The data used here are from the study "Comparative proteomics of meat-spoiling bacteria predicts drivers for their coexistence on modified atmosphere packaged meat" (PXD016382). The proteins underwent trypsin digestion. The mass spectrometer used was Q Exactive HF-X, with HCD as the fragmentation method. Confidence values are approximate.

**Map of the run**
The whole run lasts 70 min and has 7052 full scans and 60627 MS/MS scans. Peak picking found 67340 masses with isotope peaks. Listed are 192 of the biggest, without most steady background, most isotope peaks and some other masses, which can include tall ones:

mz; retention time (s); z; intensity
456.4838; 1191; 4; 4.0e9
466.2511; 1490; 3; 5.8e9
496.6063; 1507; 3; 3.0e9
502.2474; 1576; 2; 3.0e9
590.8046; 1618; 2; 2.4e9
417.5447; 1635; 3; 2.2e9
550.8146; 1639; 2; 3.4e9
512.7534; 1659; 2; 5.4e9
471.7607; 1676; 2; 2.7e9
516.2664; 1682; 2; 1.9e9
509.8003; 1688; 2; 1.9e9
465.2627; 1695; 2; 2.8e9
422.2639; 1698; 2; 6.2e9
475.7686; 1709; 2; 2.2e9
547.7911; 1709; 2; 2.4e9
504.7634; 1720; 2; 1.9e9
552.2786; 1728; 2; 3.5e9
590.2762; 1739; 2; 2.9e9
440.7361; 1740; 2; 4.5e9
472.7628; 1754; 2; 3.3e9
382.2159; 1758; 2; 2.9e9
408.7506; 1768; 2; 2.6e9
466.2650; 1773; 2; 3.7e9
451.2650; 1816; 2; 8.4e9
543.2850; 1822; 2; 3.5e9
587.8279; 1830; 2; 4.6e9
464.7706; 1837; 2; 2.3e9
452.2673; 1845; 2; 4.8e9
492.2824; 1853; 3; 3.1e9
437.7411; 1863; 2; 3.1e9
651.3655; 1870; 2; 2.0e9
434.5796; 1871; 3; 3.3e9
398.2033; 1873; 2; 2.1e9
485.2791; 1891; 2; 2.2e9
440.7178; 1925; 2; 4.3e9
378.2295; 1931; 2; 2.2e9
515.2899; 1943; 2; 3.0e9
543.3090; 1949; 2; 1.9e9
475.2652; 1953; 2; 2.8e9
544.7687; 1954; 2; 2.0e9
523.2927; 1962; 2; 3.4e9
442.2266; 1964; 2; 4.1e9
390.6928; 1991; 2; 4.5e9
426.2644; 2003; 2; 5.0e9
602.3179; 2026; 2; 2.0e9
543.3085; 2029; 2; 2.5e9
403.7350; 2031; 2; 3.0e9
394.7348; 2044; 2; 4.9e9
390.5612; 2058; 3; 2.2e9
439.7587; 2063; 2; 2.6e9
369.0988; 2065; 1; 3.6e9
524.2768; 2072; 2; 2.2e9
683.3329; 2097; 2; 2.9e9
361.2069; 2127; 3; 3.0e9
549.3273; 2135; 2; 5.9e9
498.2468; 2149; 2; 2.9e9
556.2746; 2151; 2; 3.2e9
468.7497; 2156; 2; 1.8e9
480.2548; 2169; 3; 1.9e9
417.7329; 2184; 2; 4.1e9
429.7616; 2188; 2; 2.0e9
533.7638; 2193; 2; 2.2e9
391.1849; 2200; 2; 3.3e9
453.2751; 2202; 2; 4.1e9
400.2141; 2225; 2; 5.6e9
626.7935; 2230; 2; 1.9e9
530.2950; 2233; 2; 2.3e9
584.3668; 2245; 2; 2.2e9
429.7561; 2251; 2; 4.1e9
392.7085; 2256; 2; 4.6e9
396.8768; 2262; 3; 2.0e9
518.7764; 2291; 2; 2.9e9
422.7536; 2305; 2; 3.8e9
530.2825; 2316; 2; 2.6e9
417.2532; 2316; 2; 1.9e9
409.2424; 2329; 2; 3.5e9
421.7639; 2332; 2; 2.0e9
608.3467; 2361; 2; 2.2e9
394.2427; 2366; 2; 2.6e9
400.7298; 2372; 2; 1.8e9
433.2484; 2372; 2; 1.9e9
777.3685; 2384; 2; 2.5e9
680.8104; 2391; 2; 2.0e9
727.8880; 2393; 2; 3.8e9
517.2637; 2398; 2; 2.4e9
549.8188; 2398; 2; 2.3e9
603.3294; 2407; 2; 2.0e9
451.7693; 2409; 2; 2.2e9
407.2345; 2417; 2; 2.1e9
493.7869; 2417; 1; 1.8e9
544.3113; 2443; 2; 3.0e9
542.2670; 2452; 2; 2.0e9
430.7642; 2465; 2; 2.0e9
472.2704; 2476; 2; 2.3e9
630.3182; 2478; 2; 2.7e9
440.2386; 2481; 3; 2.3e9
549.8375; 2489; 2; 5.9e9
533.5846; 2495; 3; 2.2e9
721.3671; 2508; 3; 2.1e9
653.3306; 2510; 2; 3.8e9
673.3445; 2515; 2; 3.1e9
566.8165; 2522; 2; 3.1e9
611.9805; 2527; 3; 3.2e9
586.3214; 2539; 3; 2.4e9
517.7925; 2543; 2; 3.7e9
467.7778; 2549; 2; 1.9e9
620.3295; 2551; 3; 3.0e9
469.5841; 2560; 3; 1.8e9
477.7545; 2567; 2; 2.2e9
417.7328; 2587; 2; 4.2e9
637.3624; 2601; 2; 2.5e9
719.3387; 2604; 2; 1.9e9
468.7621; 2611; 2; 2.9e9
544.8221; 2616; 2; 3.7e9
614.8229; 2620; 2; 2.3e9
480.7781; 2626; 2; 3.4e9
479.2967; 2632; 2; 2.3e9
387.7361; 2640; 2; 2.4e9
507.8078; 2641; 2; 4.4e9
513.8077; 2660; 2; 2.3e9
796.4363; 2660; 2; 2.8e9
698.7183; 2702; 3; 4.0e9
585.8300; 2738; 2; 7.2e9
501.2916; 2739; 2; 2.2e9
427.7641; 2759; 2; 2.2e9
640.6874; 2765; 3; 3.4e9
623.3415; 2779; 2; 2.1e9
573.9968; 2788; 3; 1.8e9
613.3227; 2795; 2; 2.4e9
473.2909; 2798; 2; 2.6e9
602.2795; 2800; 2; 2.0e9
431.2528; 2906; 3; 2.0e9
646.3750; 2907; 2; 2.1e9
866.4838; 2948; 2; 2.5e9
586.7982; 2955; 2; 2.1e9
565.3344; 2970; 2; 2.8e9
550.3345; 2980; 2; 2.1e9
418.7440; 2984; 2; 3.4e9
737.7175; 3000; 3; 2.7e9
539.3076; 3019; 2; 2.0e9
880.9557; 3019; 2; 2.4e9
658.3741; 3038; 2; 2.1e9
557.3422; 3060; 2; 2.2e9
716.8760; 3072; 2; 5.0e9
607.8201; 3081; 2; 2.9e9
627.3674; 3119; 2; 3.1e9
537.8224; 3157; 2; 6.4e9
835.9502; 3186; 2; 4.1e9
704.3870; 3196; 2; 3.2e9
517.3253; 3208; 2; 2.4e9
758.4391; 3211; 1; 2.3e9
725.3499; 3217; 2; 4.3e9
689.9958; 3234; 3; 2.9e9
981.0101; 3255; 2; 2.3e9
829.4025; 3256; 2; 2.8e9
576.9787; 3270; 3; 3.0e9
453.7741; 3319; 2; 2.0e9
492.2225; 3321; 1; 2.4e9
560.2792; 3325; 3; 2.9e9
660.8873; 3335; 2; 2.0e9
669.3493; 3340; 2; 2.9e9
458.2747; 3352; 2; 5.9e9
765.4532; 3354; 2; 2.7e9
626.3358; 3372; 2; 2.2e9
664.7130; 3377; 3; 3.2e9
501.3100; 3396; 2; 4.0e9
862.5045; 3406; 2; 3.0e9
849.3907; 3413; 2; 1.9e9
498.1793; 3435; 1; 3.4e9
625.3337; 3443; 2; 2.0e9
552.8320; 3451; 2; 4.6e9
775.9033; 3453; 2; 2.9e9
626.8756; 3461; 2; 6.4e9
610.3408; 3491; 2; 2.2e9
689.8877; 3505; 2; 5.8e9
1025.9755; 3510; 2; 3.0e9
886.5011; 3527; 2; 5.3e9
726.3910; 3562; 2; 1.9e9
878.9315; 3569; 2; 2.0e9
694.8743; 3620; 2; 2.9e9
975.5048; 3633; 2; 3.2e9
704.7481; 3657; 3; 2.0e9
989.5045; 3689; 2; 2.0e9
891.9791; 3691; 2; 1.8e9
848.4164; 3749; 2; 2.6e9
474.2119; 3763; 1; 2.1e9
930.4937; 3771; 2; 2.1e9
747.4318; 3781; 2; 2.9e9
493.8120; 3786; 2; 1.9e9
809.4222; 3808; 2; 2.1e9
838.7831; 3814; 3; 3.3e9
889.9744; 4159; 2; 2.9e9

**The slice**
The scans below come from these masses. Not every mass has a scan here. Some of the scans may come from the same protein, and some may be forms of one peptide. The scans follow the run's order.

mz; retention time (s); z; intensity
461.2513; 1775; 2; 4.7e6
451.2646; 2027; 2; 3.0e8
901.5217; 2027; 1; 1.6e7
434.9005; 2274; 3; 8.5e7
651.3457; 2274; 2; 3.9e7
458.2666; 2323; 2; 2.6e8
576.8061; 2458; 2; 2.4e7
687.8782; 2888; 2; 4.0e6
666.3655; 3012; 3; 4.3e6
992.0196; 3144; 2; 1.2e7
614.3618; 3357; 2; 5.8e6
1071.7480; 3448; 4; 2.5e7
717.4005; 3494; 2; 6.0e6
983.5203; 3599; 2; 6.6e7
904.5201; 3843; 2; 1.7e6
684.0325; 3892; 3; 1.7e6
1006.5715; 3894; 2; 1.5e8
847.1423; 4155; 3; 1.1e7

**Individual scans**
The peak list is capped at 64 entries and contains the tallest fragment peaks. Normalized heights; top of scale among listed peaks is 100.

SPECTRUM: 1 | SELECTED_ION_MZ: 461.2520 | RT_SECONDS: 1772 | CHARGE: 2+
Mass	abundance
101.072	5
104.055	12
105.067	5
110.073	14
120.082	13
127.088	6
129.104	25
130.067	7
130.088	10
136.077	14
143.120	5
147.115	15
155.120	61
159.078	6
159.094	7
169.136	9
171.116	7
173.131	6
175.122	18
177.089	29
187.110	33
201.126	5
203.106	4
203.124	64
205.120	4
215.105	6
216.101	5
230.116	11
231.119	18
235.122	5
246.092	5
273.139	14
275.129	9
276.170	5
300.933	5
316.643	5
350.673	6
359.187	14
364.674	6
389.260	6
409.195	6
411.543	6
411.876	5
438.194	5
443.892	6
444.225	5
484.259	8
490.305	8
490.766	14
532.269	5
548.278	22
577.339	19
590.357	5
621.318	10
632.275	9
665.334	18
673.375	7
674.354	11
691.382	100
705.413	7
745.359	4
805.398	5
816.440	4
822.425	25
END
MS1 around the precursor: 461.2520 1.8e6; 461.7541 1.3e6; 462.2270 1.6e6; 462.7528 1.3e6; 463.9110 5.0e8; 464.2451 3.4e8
Suggested sequence: VMNSTLTR
Match probability: 0.99
Could also be: none found
Source protein: Glutamine--fructose-6-phosphate aminotransferase [isomerizing] (glmS, A0AB35G0H0)
Explained peaks:
175.12 → y1 +R
276.17 → y2 +T
389.26 → y3 +L
490.31 → y4 +T
577.34 → y5 +S
691.38 → y6 +N
822.43 → y7 +M
231.12 → b2 +VM
673.38 → y6-H2O
674.35 → y6-NH3
805.40 → y7-NH3
203.12 → a2
104.06 → immonium M

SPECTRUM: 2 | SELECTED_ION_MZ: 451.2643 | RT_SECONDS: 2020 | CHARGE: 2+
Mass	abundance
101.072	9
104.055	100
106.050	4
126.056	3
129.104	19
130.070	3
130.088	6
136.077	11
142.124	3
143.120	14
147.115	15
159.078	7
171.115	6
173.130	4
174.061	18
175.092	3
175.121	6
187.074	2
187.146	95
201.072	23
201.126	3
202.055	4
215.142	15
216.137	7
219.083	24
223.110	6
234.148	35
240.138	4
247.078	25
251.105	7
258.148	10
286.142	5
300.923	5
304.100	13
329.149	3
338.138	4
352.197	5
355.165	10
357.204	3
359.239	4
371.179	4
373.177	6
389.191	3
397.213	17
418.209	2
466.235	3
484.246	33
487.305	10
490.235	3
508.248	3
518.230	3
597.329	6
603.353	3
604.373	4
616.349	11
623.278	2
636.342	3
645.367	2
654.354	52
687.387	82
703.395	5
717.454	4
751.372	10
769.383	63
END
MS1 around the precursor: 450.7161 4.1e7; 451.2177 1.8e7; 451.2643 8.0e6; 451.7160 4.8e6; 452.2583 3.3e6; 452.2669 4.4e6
Suggested sequence: TIAEQALR
Match probability: 0.99
Could also be: none found
Source protein: Glutamine--fructose-6-phosphate aminotransferase [isomerizing] (glmS, A0AB35G0H0)
Explained peaks:
175.12 → y1 +R
487.31 → y4 +QAL
616.35 → y5 +E
687.39 → y6 +A
215.14 → b2 +TI
397.21 → b4-H2O
187.15 → a2
329.15 → AEQ internal
101.07 → immonium Q

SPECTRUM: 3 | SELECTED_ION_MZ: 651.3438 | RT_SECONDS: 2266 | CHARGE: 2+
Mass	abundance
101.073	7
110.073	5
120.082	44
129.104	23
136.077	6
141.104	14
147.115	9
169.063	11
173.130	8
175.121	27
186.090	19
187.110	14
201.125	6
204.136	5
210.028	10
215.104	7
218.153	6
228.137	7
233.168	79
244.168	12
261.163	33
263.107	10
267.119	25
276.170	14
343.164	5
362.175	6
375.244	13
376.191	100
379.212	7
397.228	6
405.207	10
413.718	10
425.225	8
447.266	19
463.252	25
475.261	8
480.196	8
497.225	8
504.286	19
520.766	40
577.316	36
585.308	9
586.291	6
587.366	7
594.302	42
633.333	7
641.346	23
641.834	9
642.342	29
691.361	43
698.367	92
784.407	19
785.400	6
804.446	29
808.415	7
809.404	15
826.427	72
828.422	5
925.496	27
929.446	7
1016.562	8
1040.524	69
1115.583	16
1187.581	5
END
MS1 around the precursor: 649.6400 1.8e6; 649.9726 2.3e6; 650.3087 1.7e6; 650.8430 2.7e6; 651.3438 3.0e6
Suggested sequence: LFDVQGHEVTR with an M+1 precursor
Match probability: 0.99
Could also be: none found
Source protein: Glutamine--fructose-6-phosphate aminotransferase [isomerizing] (glmS, A0AB35G0H0)
Explained peaks:
175.12 → y1 +R
276.17 → y2 +T
375.24 → y3 +V
504.29 → y4 +E
641.35 → y5 +H
698.37 → y6 +G
826.43 → y7 +Q
413.72 → y7²⁺
925.50 → y8 +V
463.25 → y8²⁺
1040.52 → y9 +D
520.77 → y9²⁺
594.30 → y10²⁺ +F
261.16 → b2 +LF
376.19 → b3 +D
475.26 → b4 +V
808.42 → y7-H2O
809.40 → y7-NH3
405.21 → y7-NH3²⁺
585.31 → b5-H2O
586.29 → b5-NH3
233.17 → a2
447.27 → a4
641.83 → prec-H2O²⁺
173.13 → VT-CO internal
186.09 → QG internal
187.11 → DV-CO internal
201.13 → VT internal
215.10 → DV internal
228.14 → VQ internal
263.11 → FD internal
343.16 → DVQ internal
362.18 → FDV internal
101.07 → immonium Q
110.07 → immonium H
120.08 → immonium F
642.34 → prec-H2O²⁺ iso1

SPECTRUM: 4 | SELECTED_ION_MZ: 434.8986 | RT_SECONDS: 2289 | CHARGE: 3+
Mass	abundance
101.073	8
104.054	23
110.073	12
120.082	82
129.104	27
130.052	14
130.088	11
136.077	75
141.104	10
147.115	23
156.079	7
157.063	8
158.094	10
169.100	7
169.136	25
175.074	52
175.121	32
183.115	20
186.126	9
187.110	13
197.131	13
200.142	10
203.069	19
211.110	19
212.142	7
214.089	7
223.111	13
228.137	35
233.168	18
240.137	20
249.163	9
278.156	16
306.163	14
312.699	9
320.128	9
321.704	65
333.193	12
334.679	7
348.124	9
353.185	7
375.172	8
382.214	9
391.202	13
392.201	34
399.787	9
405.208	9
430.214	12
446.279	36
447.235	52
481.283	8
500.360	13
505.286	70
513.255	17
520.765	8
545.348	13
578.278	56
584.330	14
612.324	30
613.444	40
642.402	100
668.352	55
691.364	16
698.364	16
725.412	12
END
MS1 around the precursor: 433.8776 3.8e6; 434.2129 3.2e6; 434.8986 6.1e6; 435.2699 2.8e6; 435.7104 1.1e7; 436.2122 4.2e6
Suggested sequence: no confident match

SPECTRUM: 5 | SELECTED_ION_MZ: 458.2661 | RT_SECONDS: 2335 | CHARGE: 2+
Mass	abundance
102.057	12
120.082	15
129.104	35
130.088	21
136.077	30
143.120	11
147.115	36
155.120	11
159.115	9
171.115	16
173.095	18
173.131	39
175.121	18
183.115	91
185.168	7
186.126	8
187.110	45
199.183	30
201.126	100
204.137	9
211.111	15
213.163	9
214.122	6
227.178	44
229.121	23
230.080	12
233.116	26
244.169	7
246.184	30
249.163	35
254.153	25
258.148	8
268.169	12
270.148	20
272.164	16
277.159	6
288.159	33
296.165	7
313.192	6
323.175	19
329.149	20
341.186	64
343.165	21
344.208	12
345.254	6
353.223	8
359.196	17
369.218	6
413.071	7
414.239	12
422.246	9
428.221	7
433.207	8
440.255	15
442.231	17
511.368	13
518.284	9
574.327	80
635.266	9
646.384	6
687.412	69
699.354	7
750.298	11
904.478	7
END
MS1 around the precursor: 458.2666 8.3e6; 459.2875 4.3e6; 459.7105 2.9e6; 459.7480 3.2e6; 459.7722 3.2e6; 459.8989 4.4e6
Suggested sequence: EVLDNVVK
Match probability: 0.80
Could also be: none found
Source protein: Glutamine--fructose-6-phosphate aminotransferase [isomerizing] (glmS, A0AB35G0H0), if the peptide is right
Explained peaks:
147.12 → y1 +K
246.18 → y2 +V
345.25 → y3 +V
574.33 → y5 +DN
687.41 → y6 +L
344.21 → y6²⁺
229.12 → b2 +EV
129.10 → y1-H2O
130.09 → y1-NH3
211.11 → b2-H2O
102.06 → a1
201.13 → a2
313.19 → NVV internal
329.15 → DNV internal
343.17 → LDN internal
428.22 → DNVV internal

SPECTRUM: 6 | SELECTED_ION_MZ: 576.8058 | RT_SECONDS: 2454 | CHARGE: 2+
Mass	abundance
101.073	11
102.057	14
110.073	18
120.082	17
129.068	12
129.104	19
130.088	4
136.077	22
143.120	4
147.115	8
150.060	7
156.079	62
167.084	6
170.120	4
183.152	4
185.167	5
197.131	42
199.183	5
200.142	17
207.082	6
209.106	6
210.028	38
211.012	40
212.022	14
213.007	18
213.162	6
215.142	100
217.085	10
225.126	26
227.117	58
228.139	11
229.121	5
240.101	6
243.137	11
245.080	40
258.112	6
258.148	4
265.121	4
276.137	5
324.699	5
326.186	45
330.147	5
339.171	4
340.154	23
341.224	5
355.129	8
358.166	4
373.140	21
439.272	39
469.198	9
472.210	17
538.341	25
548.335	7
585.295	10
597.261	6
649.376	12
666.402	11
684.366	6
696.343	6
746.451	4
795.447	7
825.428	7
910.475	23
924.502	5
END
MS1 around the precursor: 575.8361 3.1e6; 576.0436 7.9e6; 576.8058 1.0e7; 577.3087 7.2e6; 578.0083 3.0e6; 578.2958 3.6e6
Suggested sequence: EIDEQVIVAH
Match probability: 0.99
Could also be: none found
Source protein: Glutamine--fructose-6-phosphate aminotransferase [isomerizing] (glmS, A0AB35G0H0)
Explained peaks:
156.08 → y1 +H
227.12 → y2 +A
326.19 → y3 +V
439.27 → y4 +I
538.34 → y5 +V
666.40 → y6 +Q
795.45 → y7 +E
910.48 → y8 +D
243.14 → b2 +EI
358.17 → b3 +D
209.11 → y2-H2O
649.38 → y6-NH3
225.13 → b2-H2O
340.15 → b3-H2O
469.20 → b4-H2O
597.26 → b5-H2O
102.06 → a1
215.14 → a2
185.17 → VI-CO internal
200.14 → QV-CO internal
213.16 → VI internal
217.09 → DE-CO internal
228.14 → QV internal
229.12 → ID internal
240.10 → EQ-H2O internal
245.08 → DE internal
258.11 → EQ internal
341.22 → QVI internal
355.13 → DEQ-H2O internal
373.14 → DEQ internal
472.21 → DEQV internal
101.07 → immonium Q
110.07 → immonium H

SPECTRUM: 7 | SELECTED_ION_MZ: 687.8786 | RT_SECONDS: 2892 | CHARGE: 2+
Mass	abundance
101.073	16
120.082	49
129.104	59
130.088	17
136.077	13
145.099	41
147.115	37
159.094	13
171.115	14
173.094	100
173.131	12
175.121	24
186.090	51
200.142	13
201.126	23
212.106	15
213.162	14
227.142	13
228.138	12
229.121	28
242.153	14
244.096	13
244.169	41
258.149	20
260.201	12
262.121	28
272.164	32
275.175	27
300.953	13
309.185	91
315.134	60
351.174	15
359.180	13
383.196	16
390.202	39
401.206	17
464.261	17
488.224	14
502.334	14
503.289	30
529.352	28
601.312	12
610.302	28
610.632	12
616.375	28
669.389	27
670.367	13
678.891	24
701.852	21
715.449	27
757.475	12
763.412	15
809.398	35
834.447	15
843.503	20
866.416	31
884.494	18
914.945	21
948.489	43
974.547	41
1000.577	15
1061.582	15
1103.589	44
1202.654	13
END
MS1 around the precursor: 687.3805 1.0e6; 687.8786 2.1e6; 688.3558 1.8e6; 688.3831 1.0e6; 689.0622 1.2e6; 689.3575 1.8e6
Suggested sequence: TAVEMQVIIDQK
Match probability: 0.99
Could also be: none found
Source protein: Glutamine--fructose-6-phosphate aminotransferase [isomerizing] (glmS, A0AB35G0H0)
Explained peaks:
147.12 → y1 +K
275.18 → y2 +Q
390.20 → y3 +D
503.29 → y4 +I
616.38 → y5 +I
715.45 → y6 +V
843.50 → y7 +Q
974.55 → y8 +M
1103.59 → y9 +E
1202.65 → y10 +V
173.09 → b2 +TA
272.16 → b3 +V
401.21 → b4 +E
129.10 → y1-H2O
130.09 → y1-NH3
258.15 → y2-NH3
383.20 → b4-H2O
145.10 → a2
244.17 → a3
359.18 → MQV internal
488.22 → VEMQ internal
101.07 → immonium Q
Another precursor seems to contribute: ANEINADAILM[Oxidation]GK, charge 2, m/z 688.36; its peaks: b2 186.09, b3 315.13, y3 351.17, y4 464.26, y7 763.41, y8 834.45, y9 948.49, y10 1061.58

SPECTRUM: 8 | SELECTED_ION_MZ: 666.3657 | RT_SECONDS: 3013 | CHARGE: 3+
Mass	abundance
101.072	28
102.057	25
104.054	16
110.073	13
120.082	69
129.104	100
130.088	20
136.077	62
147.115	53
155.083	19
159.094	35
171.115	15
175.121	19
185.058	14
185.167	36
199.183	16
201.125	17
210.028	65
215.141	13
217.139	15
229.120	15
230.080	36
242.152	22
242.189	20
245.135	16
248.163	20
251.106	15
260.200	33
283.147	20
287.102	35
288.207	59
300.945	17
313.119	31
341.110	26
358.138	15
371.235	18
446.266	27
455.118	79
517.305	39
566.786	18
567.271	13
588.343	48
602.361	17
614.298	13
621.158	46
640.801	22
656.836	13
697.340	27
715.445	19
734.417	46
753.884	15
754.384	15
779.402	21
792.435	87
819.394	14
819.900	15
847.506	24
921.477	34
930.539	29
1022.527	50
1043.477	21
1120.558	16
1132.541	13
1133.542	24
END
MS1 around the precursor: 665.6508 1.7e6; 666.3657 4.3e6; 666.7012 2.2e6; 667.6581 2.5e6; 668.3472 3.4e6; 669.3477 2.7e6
Suggested sequence: LKEISYIQTEGFAAGELK
Match probability: 0.99
Could also be: none found
Source protein: Glutamine--fructose-6-phosphate aminotransferase [isomerizing] (glmS, A0AB35G0H0)
Explained peaks:
147.12 → y1 +K
260.20 → y2 +L
446.27 → y4 +GE
517.31 → y5 +A
588.34 → y6 +A
792.44 → y8 +GF
921.48 → y9 +E
1022.53 → y10 +T
242.19 → b2 +LK
371.24 → b3 +E
734.42 → b6 +ISY
847.51 → b7 +I
129.10 → y1-H2O
130.09 → y1-NH3
566.79 → y11-H2O²⁺
101.07 → immonium Q
102.06 → immonium E
120.08 → immonium F
136.08 → immonium Y

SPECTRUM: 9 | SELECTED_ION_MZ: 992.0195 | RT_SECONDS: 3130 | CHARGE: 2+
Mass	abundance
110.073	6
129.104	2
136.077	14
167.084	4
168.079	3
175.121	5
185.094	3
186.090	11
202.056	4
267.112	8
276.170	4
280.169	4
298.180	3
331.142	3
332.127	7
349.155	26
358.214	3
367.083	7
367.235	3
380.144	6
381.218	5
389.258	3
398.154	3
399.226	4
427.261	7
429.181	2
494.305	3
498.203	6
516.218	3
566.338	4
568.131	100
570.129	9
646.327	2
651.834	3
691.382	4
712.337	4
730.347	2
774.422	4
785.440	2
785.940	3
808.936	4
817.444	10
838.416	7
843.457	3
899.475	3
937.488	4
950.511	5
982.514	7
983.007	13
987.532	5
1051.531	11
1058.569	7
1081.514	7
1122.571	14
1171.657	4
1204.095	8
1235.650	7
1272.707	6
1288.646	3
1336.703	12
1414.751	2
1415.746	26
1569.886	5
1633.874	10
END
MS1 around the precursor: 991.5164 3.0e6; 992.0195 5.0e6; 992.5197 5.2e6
Suggested sequence: QGYPSLTLANVM[Oxidation]NSTLTR with an M+1 precursor
Match probability: 0.99
Could also be: none found
Source protein: Glutamine--fructose-6-phosphate aminotransferase [isomerizing] (glmS, A0AB35G0H0)
Explained peaks:
175.12 → y1 +R
276.17 → y2 +T
389.26 → y3 +L
691.38 → y6 +NST
838.42 → y7 +M[Oxidation]
937.49 → y8 +V
1051.53 → y9 +N
1122.57 → y10 +A
1235.65 → y11 +L
1336.70 → y12 +T
1633.87 → y15 +PSL
817.44 → y15²⁺
186.09 → b2 +QG
349.16 → b3 +Y
646.33 → b6 +PSL
774.42 → y7-CH4SO
987.53 → y9-CH4SO
1058.57 → y10-CH4SO
1171.66 → y11-CH4SO
1272.71 → y12-CH4SO
1569.89 → y15-CH4SO
785.44 → y15-CH4SO²⁺
808.94 → y15-NH3²⁺
168.08 → b2-H2O
331.14 → b3-H2O
332.13 → b3-NH3
429.18 → b4-NH3
516.22 → b5-NH3
730.35 → b7-NH3
982.51 → prec-H2O²⁺
983.01 → prec-NH3²⁺
280.17 → PSL-H2O internal
298.18 → PSL internal
399.23 → PSLT internal
136.08 → immonium Y
785.94 → y15-CH4SO²⁺ iso1

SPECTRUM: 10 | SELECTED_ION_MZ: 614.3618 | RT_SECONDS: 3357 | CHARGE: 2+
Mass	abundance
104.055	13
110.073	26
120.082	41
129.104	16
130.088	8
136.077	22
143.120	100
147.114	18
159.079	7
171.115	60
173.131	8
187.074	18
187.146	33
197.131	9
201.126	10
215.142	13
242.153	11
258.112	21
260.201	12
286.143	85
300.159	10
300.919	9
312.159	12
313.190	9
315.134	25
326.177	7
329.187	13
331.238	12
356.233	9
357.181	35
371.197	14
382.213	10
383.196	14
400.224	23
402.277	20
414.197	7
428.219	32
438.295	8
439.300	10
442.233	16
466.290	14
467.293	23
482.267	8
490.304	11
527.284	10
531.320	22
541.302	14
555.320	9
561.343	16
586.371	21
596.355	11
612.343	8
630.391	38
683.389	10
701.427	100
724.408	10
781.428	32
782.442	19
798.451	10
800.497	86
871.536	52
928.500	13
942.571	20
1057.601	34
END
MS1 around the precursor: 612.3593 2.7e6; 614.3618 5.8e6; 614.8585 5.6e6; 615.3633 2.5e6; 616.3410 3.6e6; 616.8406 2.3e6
Suggested sequence: GLDAAVAVEAALK
Match probability: 0.99
Could also be: none found
Source protein: Glutamine--fructose-6-phosphate aminotransferase [isomerizing] (glmS, A0AB35G0H0)
Explained peaks:
147.11 → y1 +K
260.20 → y2 +L
331.24 → y3 +A
402.28 → y4 +A
531.32 → y5 +E
630.39 → y6 +V
701.43 → y7 +A
800.50 → y8 +V
871.54 → y9 +A
942.57 → y10 +A
1057.60 → y11 +D
171.12 → b2 +GL
286.14 → b3 +D
357.18 → b4 +A
428.22 → b5 +A
527.28 → b6 +V
129.10 → y1-H2O
130.09 → y1-NH3
143.12 → a2
329.19 → a4
400.22 → a5
159.08 → DA-CO internal
187.07 → DA internal
242.15 → AAV internal
258.11 → DAA internal
300.16 → LDA internal
313.19 → AAVA internal
371.20 → LDAA internal

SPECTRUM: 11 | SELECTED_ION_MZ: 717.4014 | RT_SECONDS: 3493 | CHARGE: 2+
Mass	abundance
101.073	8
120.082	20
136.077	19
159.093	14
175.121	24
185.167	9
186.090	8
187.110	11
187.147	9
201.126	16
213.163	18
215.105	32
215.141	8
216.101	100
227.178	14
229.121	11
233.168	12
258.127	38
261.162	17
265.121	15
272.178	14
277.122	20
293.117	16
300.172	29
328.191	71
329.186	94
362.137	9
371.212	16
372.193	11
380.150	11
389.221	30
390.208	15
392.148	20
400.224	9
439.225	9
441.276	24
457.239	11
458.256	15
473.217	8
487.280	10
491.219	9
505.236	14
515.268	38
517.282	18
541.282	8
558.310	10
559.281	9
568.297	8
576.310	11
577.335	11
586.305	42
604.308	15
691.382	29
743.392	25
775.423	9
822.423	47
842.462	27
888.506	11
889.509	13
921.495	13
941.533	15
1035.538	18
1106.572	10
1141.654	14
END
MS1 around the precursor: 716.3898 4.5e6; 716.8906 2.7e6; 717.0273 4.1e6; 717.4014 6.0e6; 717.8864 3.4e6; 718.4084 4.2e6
Relative to scan 1, this peptide measures about 512.30 Da heavier. The peaks in common include scan 1's y1, y5, y6 and y7.
Suggested sequence: LTLANVMNSTLTR
Match probability: 0.90
Could also be: none found
Source protein: Glutamine--fructose-6-phosphate aminotransferase [isomerizing] (glmS, A0AB35G0H0)
Explained peaks:
175.12 → y1 +R
577.34 → y5
691.38 → y6 +N
822.42 → y7 +M
921.50 → y8 +V
1035.54 → y9 +N
1106.57 → y10 +A
215.14 → b2 +LT
187.15 → a2

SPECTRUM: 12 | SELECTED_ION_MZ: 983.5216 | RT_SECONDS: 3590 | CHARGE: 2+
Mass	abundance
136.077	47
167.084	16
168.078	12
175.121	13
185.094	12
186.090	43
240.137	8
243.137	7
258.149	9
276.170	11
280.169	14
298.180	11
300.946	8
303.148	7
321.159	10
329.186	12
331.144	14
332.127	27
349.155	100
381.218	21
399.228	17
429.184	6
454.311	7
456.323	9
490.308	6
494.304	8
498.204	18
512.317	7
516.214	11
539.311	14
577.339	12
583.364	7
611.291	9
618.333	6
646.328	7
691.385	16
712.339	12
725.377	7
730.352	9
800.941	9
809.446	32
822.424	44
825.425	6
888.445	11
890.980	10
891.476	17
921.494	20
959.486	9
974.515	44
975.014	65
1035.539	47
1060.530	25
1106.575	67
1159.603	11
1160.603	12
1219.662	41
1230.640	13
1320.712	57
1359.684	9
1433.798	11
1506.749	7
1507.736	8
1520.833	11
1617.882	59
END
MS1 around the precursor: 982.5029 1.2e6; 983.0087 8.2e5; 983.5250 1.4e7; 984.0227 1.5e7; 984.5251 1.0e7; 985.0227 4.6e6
Relative to scan 11, the neutral mass is about 532.24 Da heavier. Recurring here: that scan's y1, y5, y6, y7, y8, y9 and y10.
Suggested sequence: QGYPSLTLANVMNSTLTR
Match probability: 0.99
Could also be: none found
Source protein: Glutamine--fructose-6-phosphate aminotransferase [isomerizing] (glmS, A0AB35G0H0)
Explained peaks:
175.12 → y1 +R
276.17 → y2 +T
490.31 → y4 +TL
577.34 → y5 +S
691.39 → y6 +N
822.42 → y7 +M
921.49 → y8 +V
1035.54 → y9 +N
1106.58 → y10 +A
1219.66 → y11 +L
1320.71 → y12 +T
1433.80 → y13 +L
1520.83 → y14 +S
1617.88 → y15 +P
809.45 → y15²⁺
890.98 → y16²⁺ +Y
186.09 → b2 +QG
349.16 → b3 +Y
646.33 → b6 +PSL
168.08 → b2-H2O
331.14 → b3-H2O
332.13 → b3-NH3
429.18 → b4-NH3
516.21 → b5-NH3
730.35 → b7-NH3
321.16 → a3
618.33 → a6
974.52 → prec-H2O²⁺
975.01 → prec-NH3²⁺
167.08 → PS-H2O internal
185.09 → PS internal
280.17 → PSL-H2O internal
298.18 → PSL internal
399.23 → PSLT internal
512.32 → PSLTL internal
136.08 → immonium Y
891.48 → y16²⁺ iso1

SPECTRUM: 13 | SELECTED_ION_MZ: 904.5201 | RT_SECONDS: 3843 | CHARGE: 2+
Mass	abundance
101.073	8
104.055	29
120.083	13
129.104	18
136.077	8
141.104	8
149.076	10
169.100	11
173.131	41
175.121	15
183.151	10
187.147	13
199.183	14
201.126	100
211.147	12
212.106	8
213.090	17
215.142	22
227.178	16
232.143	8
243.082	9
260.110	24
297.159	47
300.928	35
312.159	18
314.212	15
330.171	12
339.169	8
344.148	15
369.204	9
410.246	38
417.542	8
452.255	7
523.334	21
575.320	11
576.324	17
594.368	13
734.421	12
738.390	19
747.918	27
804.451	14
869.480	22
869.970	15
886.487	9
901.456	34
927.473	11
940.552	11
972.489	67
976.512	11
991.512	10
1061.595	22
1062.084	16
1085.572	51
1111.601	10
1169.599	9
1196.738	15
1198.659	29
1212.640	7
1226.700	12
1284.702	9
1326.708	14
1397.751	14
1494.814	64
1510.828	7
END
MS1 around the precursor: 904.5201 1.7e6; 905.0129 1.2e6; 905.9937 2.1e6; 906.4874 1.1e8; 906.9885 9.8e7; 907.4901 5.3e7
Suggested sequence: TVIPAQLIAYYATLDR
Match probability: 0.90
Could also be: none found
Source protein: Glutamine--fructose-6-phosphate aminotransferase [isomerizing] (glmS, A0AB35G0H0)
Explained peaks:
175.12 → y1 +R
575.32 → y5
738.39 → y6 +Y
901.46 → y7 +Y
972.49 → y8 +A
1085.57 → y9 +I
1198.66 → y10 +L
1326.71 → y11 +Q
1397.75 → y12 +A
1494.81 → y13 +P
747.92 → y13²⁺
804.45 → y14²⁺ +I
201.13 → b2 +TV
314.21 → b3 +I
173.13 → a2
141.10 → PA-CO internal
169.10 → PA internal
183.15 → IP-CO internal
187.15 → TL-CO internal
199.18 → LI-CO internal
211.15 → IP internal
215.14 → TL internal
227.18 → LI internal
297.16 → PAQ internal
312.16 → TLD-H2O internal
330.17 → TLD internal
410.25 → IPAQ internal
594.37 → PAQLIA internal
101.07 → immonium Q
136.08 → immonium Y

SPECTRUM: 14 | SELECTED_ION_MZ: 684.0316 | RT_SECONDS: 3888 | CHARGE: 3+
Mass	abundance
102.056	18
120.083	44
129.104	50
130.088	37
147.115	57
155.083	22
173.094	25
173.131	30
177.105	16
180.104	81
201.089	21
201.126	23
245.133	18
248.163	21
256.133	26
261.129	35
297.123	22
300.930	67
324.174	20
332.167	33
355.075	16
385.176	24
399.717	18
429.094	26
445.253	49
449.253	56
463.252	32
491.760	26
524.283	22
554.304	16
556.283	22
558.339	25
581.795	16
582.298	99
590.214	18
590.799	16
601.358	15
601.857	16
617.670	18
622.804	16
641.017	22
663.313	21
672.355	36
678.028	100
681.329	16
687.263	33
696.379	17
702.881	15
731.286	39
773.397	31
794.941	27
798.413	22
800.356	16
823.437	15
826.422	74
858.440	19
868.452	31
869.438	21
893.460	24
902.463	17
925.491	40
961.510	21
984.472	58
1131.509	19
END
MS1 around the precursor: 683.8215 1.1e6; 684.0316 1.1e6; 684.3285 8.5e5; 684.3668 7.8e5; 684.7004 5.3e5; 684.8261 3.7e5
Suggested sequence: EANFALPLLAGPEIAVASTK plus a calcium ion in place of two protons (+37.947 Da), site not determined
Match probability: 0.35
Could also be: none found
Source protein: Glutamine--fructose-6-phosphate aminotransferase [isomerizing] (glmS, A0AB35G0H0), if the peptide is right
Explained peaks:
147.12 → y1 +K
248.16 → y2 +T
702.88 → y14²⁺
794.94 → y16²⁺ +AL
925.49 → y18²⁺ +NF
641.02 → y19³⁺ +A
201.09 → b2 +EA
129.10 → y1-H2O
130.09 → y1-NH3
558.34 → y6-H2O
297.12 → b3-H2O
102.06 → a1
173.09 → a2
678.03 → prec-H2O³⁺
120.08 → immonium F

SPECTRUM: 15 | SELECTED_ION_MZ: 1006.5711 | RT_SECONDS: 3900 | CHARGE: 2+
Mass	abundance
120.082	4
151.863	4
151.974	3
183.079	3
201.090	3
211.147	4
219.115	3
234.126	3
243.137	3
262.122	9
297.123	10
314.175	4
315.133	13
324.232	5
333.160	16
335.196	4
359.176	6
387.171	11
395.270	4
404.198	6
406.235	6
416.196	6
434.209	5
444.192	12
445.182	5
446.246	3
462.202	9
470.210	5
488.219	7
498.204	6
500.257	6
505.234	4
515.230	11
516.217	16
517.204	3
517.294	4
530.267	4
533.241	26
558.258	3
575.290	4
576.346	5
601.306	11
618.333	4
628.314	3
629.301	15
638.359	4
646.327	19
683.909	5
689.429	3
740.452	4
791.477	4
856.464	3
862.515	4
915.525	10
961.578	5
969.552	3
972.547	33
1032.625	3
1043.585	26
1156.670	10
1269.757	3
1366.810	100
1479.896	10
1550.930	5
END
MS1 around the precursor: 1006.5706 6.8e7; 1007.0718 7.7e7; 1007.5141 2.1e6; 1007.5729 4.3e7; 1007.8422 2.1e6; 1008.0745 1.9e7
Suggested sequence: EANFALPLLAGPEIAVASTK
Match probability: 0.99
Could also be: none found
Source protein: Glutamine--fructose-6-phosphate aminotransferase [isomerizing] (glmS, A0AB35G0H0)
Explained peaks:
335.20 → y3 +STK
406.24 → y4 +A
576.35 → y6 +AV
689.43 → y7 +I
915.53 → y9 +PE
972.55 → y10 +G
1043.59 → y11 +A
1156.67 → y12 +L
1269.76 → y13 +L
1366.81 → y14 +P
683.91 → y14²⁺
1479.90 → y15 +L
740.45 → y15²⁺
1550.93 → y16 +A
201.09 → b2 +EA
315.13 → b3 +N
462.20 → b4 +F
533.24 → b5 +A
646.33 → b6 +L
856.46 → b8 +PL
969.55 → b9 +L
183.08 → b2-H2O
297.12 → b3-H2O
444.19 → b4-H2O
515.23 → b5-H2O
516.22 → b5-NH3
628.31 → b6-H2O
629.30 → b6-NH3
434.21 → a4
618.33 → a6
211.15 → LP internal
219.12 → FA internal
234.13 → NF-CO internal
243.14 → EI internal
262.12 → NF internal
314.18 → EIA internal
324.23 → LPL internal
333.16 → ANF internal
395.27 → ALPL internal
404.20 → ANFA internal
446.25 → NFAL internal
120.08 → immonium F

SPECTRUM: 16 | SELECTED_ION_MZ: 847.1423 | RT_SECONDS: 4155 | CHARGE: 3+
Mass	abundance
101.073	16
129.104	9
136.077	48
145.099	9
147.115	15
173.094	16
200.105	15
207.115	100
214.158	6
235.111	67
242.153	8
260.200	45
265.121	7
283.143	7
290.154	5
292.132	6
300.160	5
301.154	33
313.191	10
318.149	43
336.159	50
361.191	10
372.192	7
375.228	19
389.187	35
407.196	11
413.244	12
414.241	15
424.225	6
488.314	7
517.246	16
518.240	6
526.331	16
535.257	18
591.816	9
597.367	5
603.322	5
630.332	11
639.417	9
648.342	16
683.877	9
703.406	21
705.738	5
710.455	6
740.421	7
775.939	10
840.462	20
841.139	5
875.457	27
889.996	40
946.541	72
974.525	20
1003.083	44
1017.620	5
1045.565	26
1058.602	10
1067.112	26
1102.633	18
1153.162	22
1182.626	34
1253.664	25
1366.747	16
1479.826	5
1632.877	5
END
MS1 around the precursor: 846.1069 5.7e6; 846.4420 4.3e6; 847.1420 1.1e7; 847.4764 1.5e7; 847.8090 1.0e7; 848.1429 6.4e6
Suggested sequence: AYTAQIIVEAILAHAVGDSQIDLK
Match probability: 0.99
Could also be: none found
Source protein: Glutamine--fructose-6-phosphate aminotransferase [isomerizing] (glmS, A0AB35G0H0)
Explained peaks:
147.12 → y1 +K
260.20 → y2 +L
375.23 → y3 +D
488.31 → y4 +I
703.41 → y6 +SQ
875.46 → y8 +GD
974.53 → y9 +V
1045.57 → y10 +A
1182.63 → y11 +H
591.82 → y11²⁺
1253.66 → y12 +A
1366.75 → y13 +L
683.88 → y13²⁺
1479.83 → y14 +I
740.42 → y14²⁺
775.94 → y15²⁺ +A
840.46 → y16²⁺ +E
890.00 → y17²⁺ +V
946.54 → y18²⁺ +I
1003.08 → y19²⁺ +I
1067.11 → y20²⁺ +Q
1102.63 → y21²⁺ +A
1153.16 → y22²⁺ +T
235.11 → b2 +AY
336.16 → b3 +T
407.20 → b4 +A
535.26 → b5 +Q
648.34 → b6 +I
129.10 → y1-H2O
1058.60 → y20-NH3²⁺
318.15 → b3-H2O
389.19 → b4-H2O
517.25 → b5-H2O
630.33 → b6-H2O
207.12 → a2
841.14 → prec-H2O³⁺
145.10 → TA-CO internal
173.09 → TA internal
200.11 → AQ internal
214.16 → QI-CO internal
242.15 → QI internal
265.12 → YT internal
283.14 → TAQ-H2O internal
300.16 → VEA internal
301.15 → TAQ internal
313.19 → AQI internal
413.24 → IVEA internal
414.24 → TAQI internal
101.07 → immonium Q
136.08 → immonium Y

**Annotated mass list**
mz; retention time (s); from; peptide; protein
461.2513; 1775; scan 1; VMNSTLTR; glmS
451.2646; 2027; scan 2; TIAEQALR; glmS
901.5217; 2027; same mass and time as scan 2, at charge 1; TIAEQALR; glmS
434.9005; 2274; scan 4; unassigned; -
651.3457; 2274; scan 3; LFDVQGHEVTR with an M+1 precursor; glmS
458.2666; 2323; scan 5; EVLDNVVK (uncertain); glmS, if the peptide is right
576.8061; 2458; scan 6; EIDEQVIVAH; glmS
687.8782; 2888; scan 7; TAVEMQVIIDQK; glmS
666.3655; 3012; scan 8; LKEISYIQTEGFAAGELK; glmS
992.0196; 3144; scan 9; QGYPSLTLANVM[Oxidation]NSTLTR with an M+1 precursor; glmS
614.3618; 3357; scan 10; GLDAAVAVEAALK; glmS
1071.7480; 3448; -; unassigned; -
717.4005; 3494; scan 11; LTLANVMNSTLTR; glmS
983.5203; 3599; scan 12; QGYPSLTLANVMNSTLTR; glmS
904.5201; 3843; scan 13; TVIPAQLIAYYATLDR; glmS
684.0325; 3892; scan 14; EANFALPLLAGPEIAVASTK with a calcium ion in place of two protons (+37.947 Da); the site is not settled (only a guess); glmS, if the peptide is right
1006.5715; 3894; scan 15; EANFALPLLAGPEIAVASTK; glmS
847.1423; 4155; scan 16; AYTAQIIVEAILAHAVGDSQIDLK; glmS

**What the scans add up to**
- Scans 1, 2, 3, 6, 7, 8, 9, 10, 11, 12, 13, 15 and 16: 12 peptides of Glutamine--fructose-6-phosphate aminotransferase [isomerizing] (glmS, A0AB35G0H0). These scans cover residues 226-236, 260-269, 369-430, 436-447, 452-459, 470-500 and 569-584 of its 601 residues. Scans 5 and 14 may belong here too.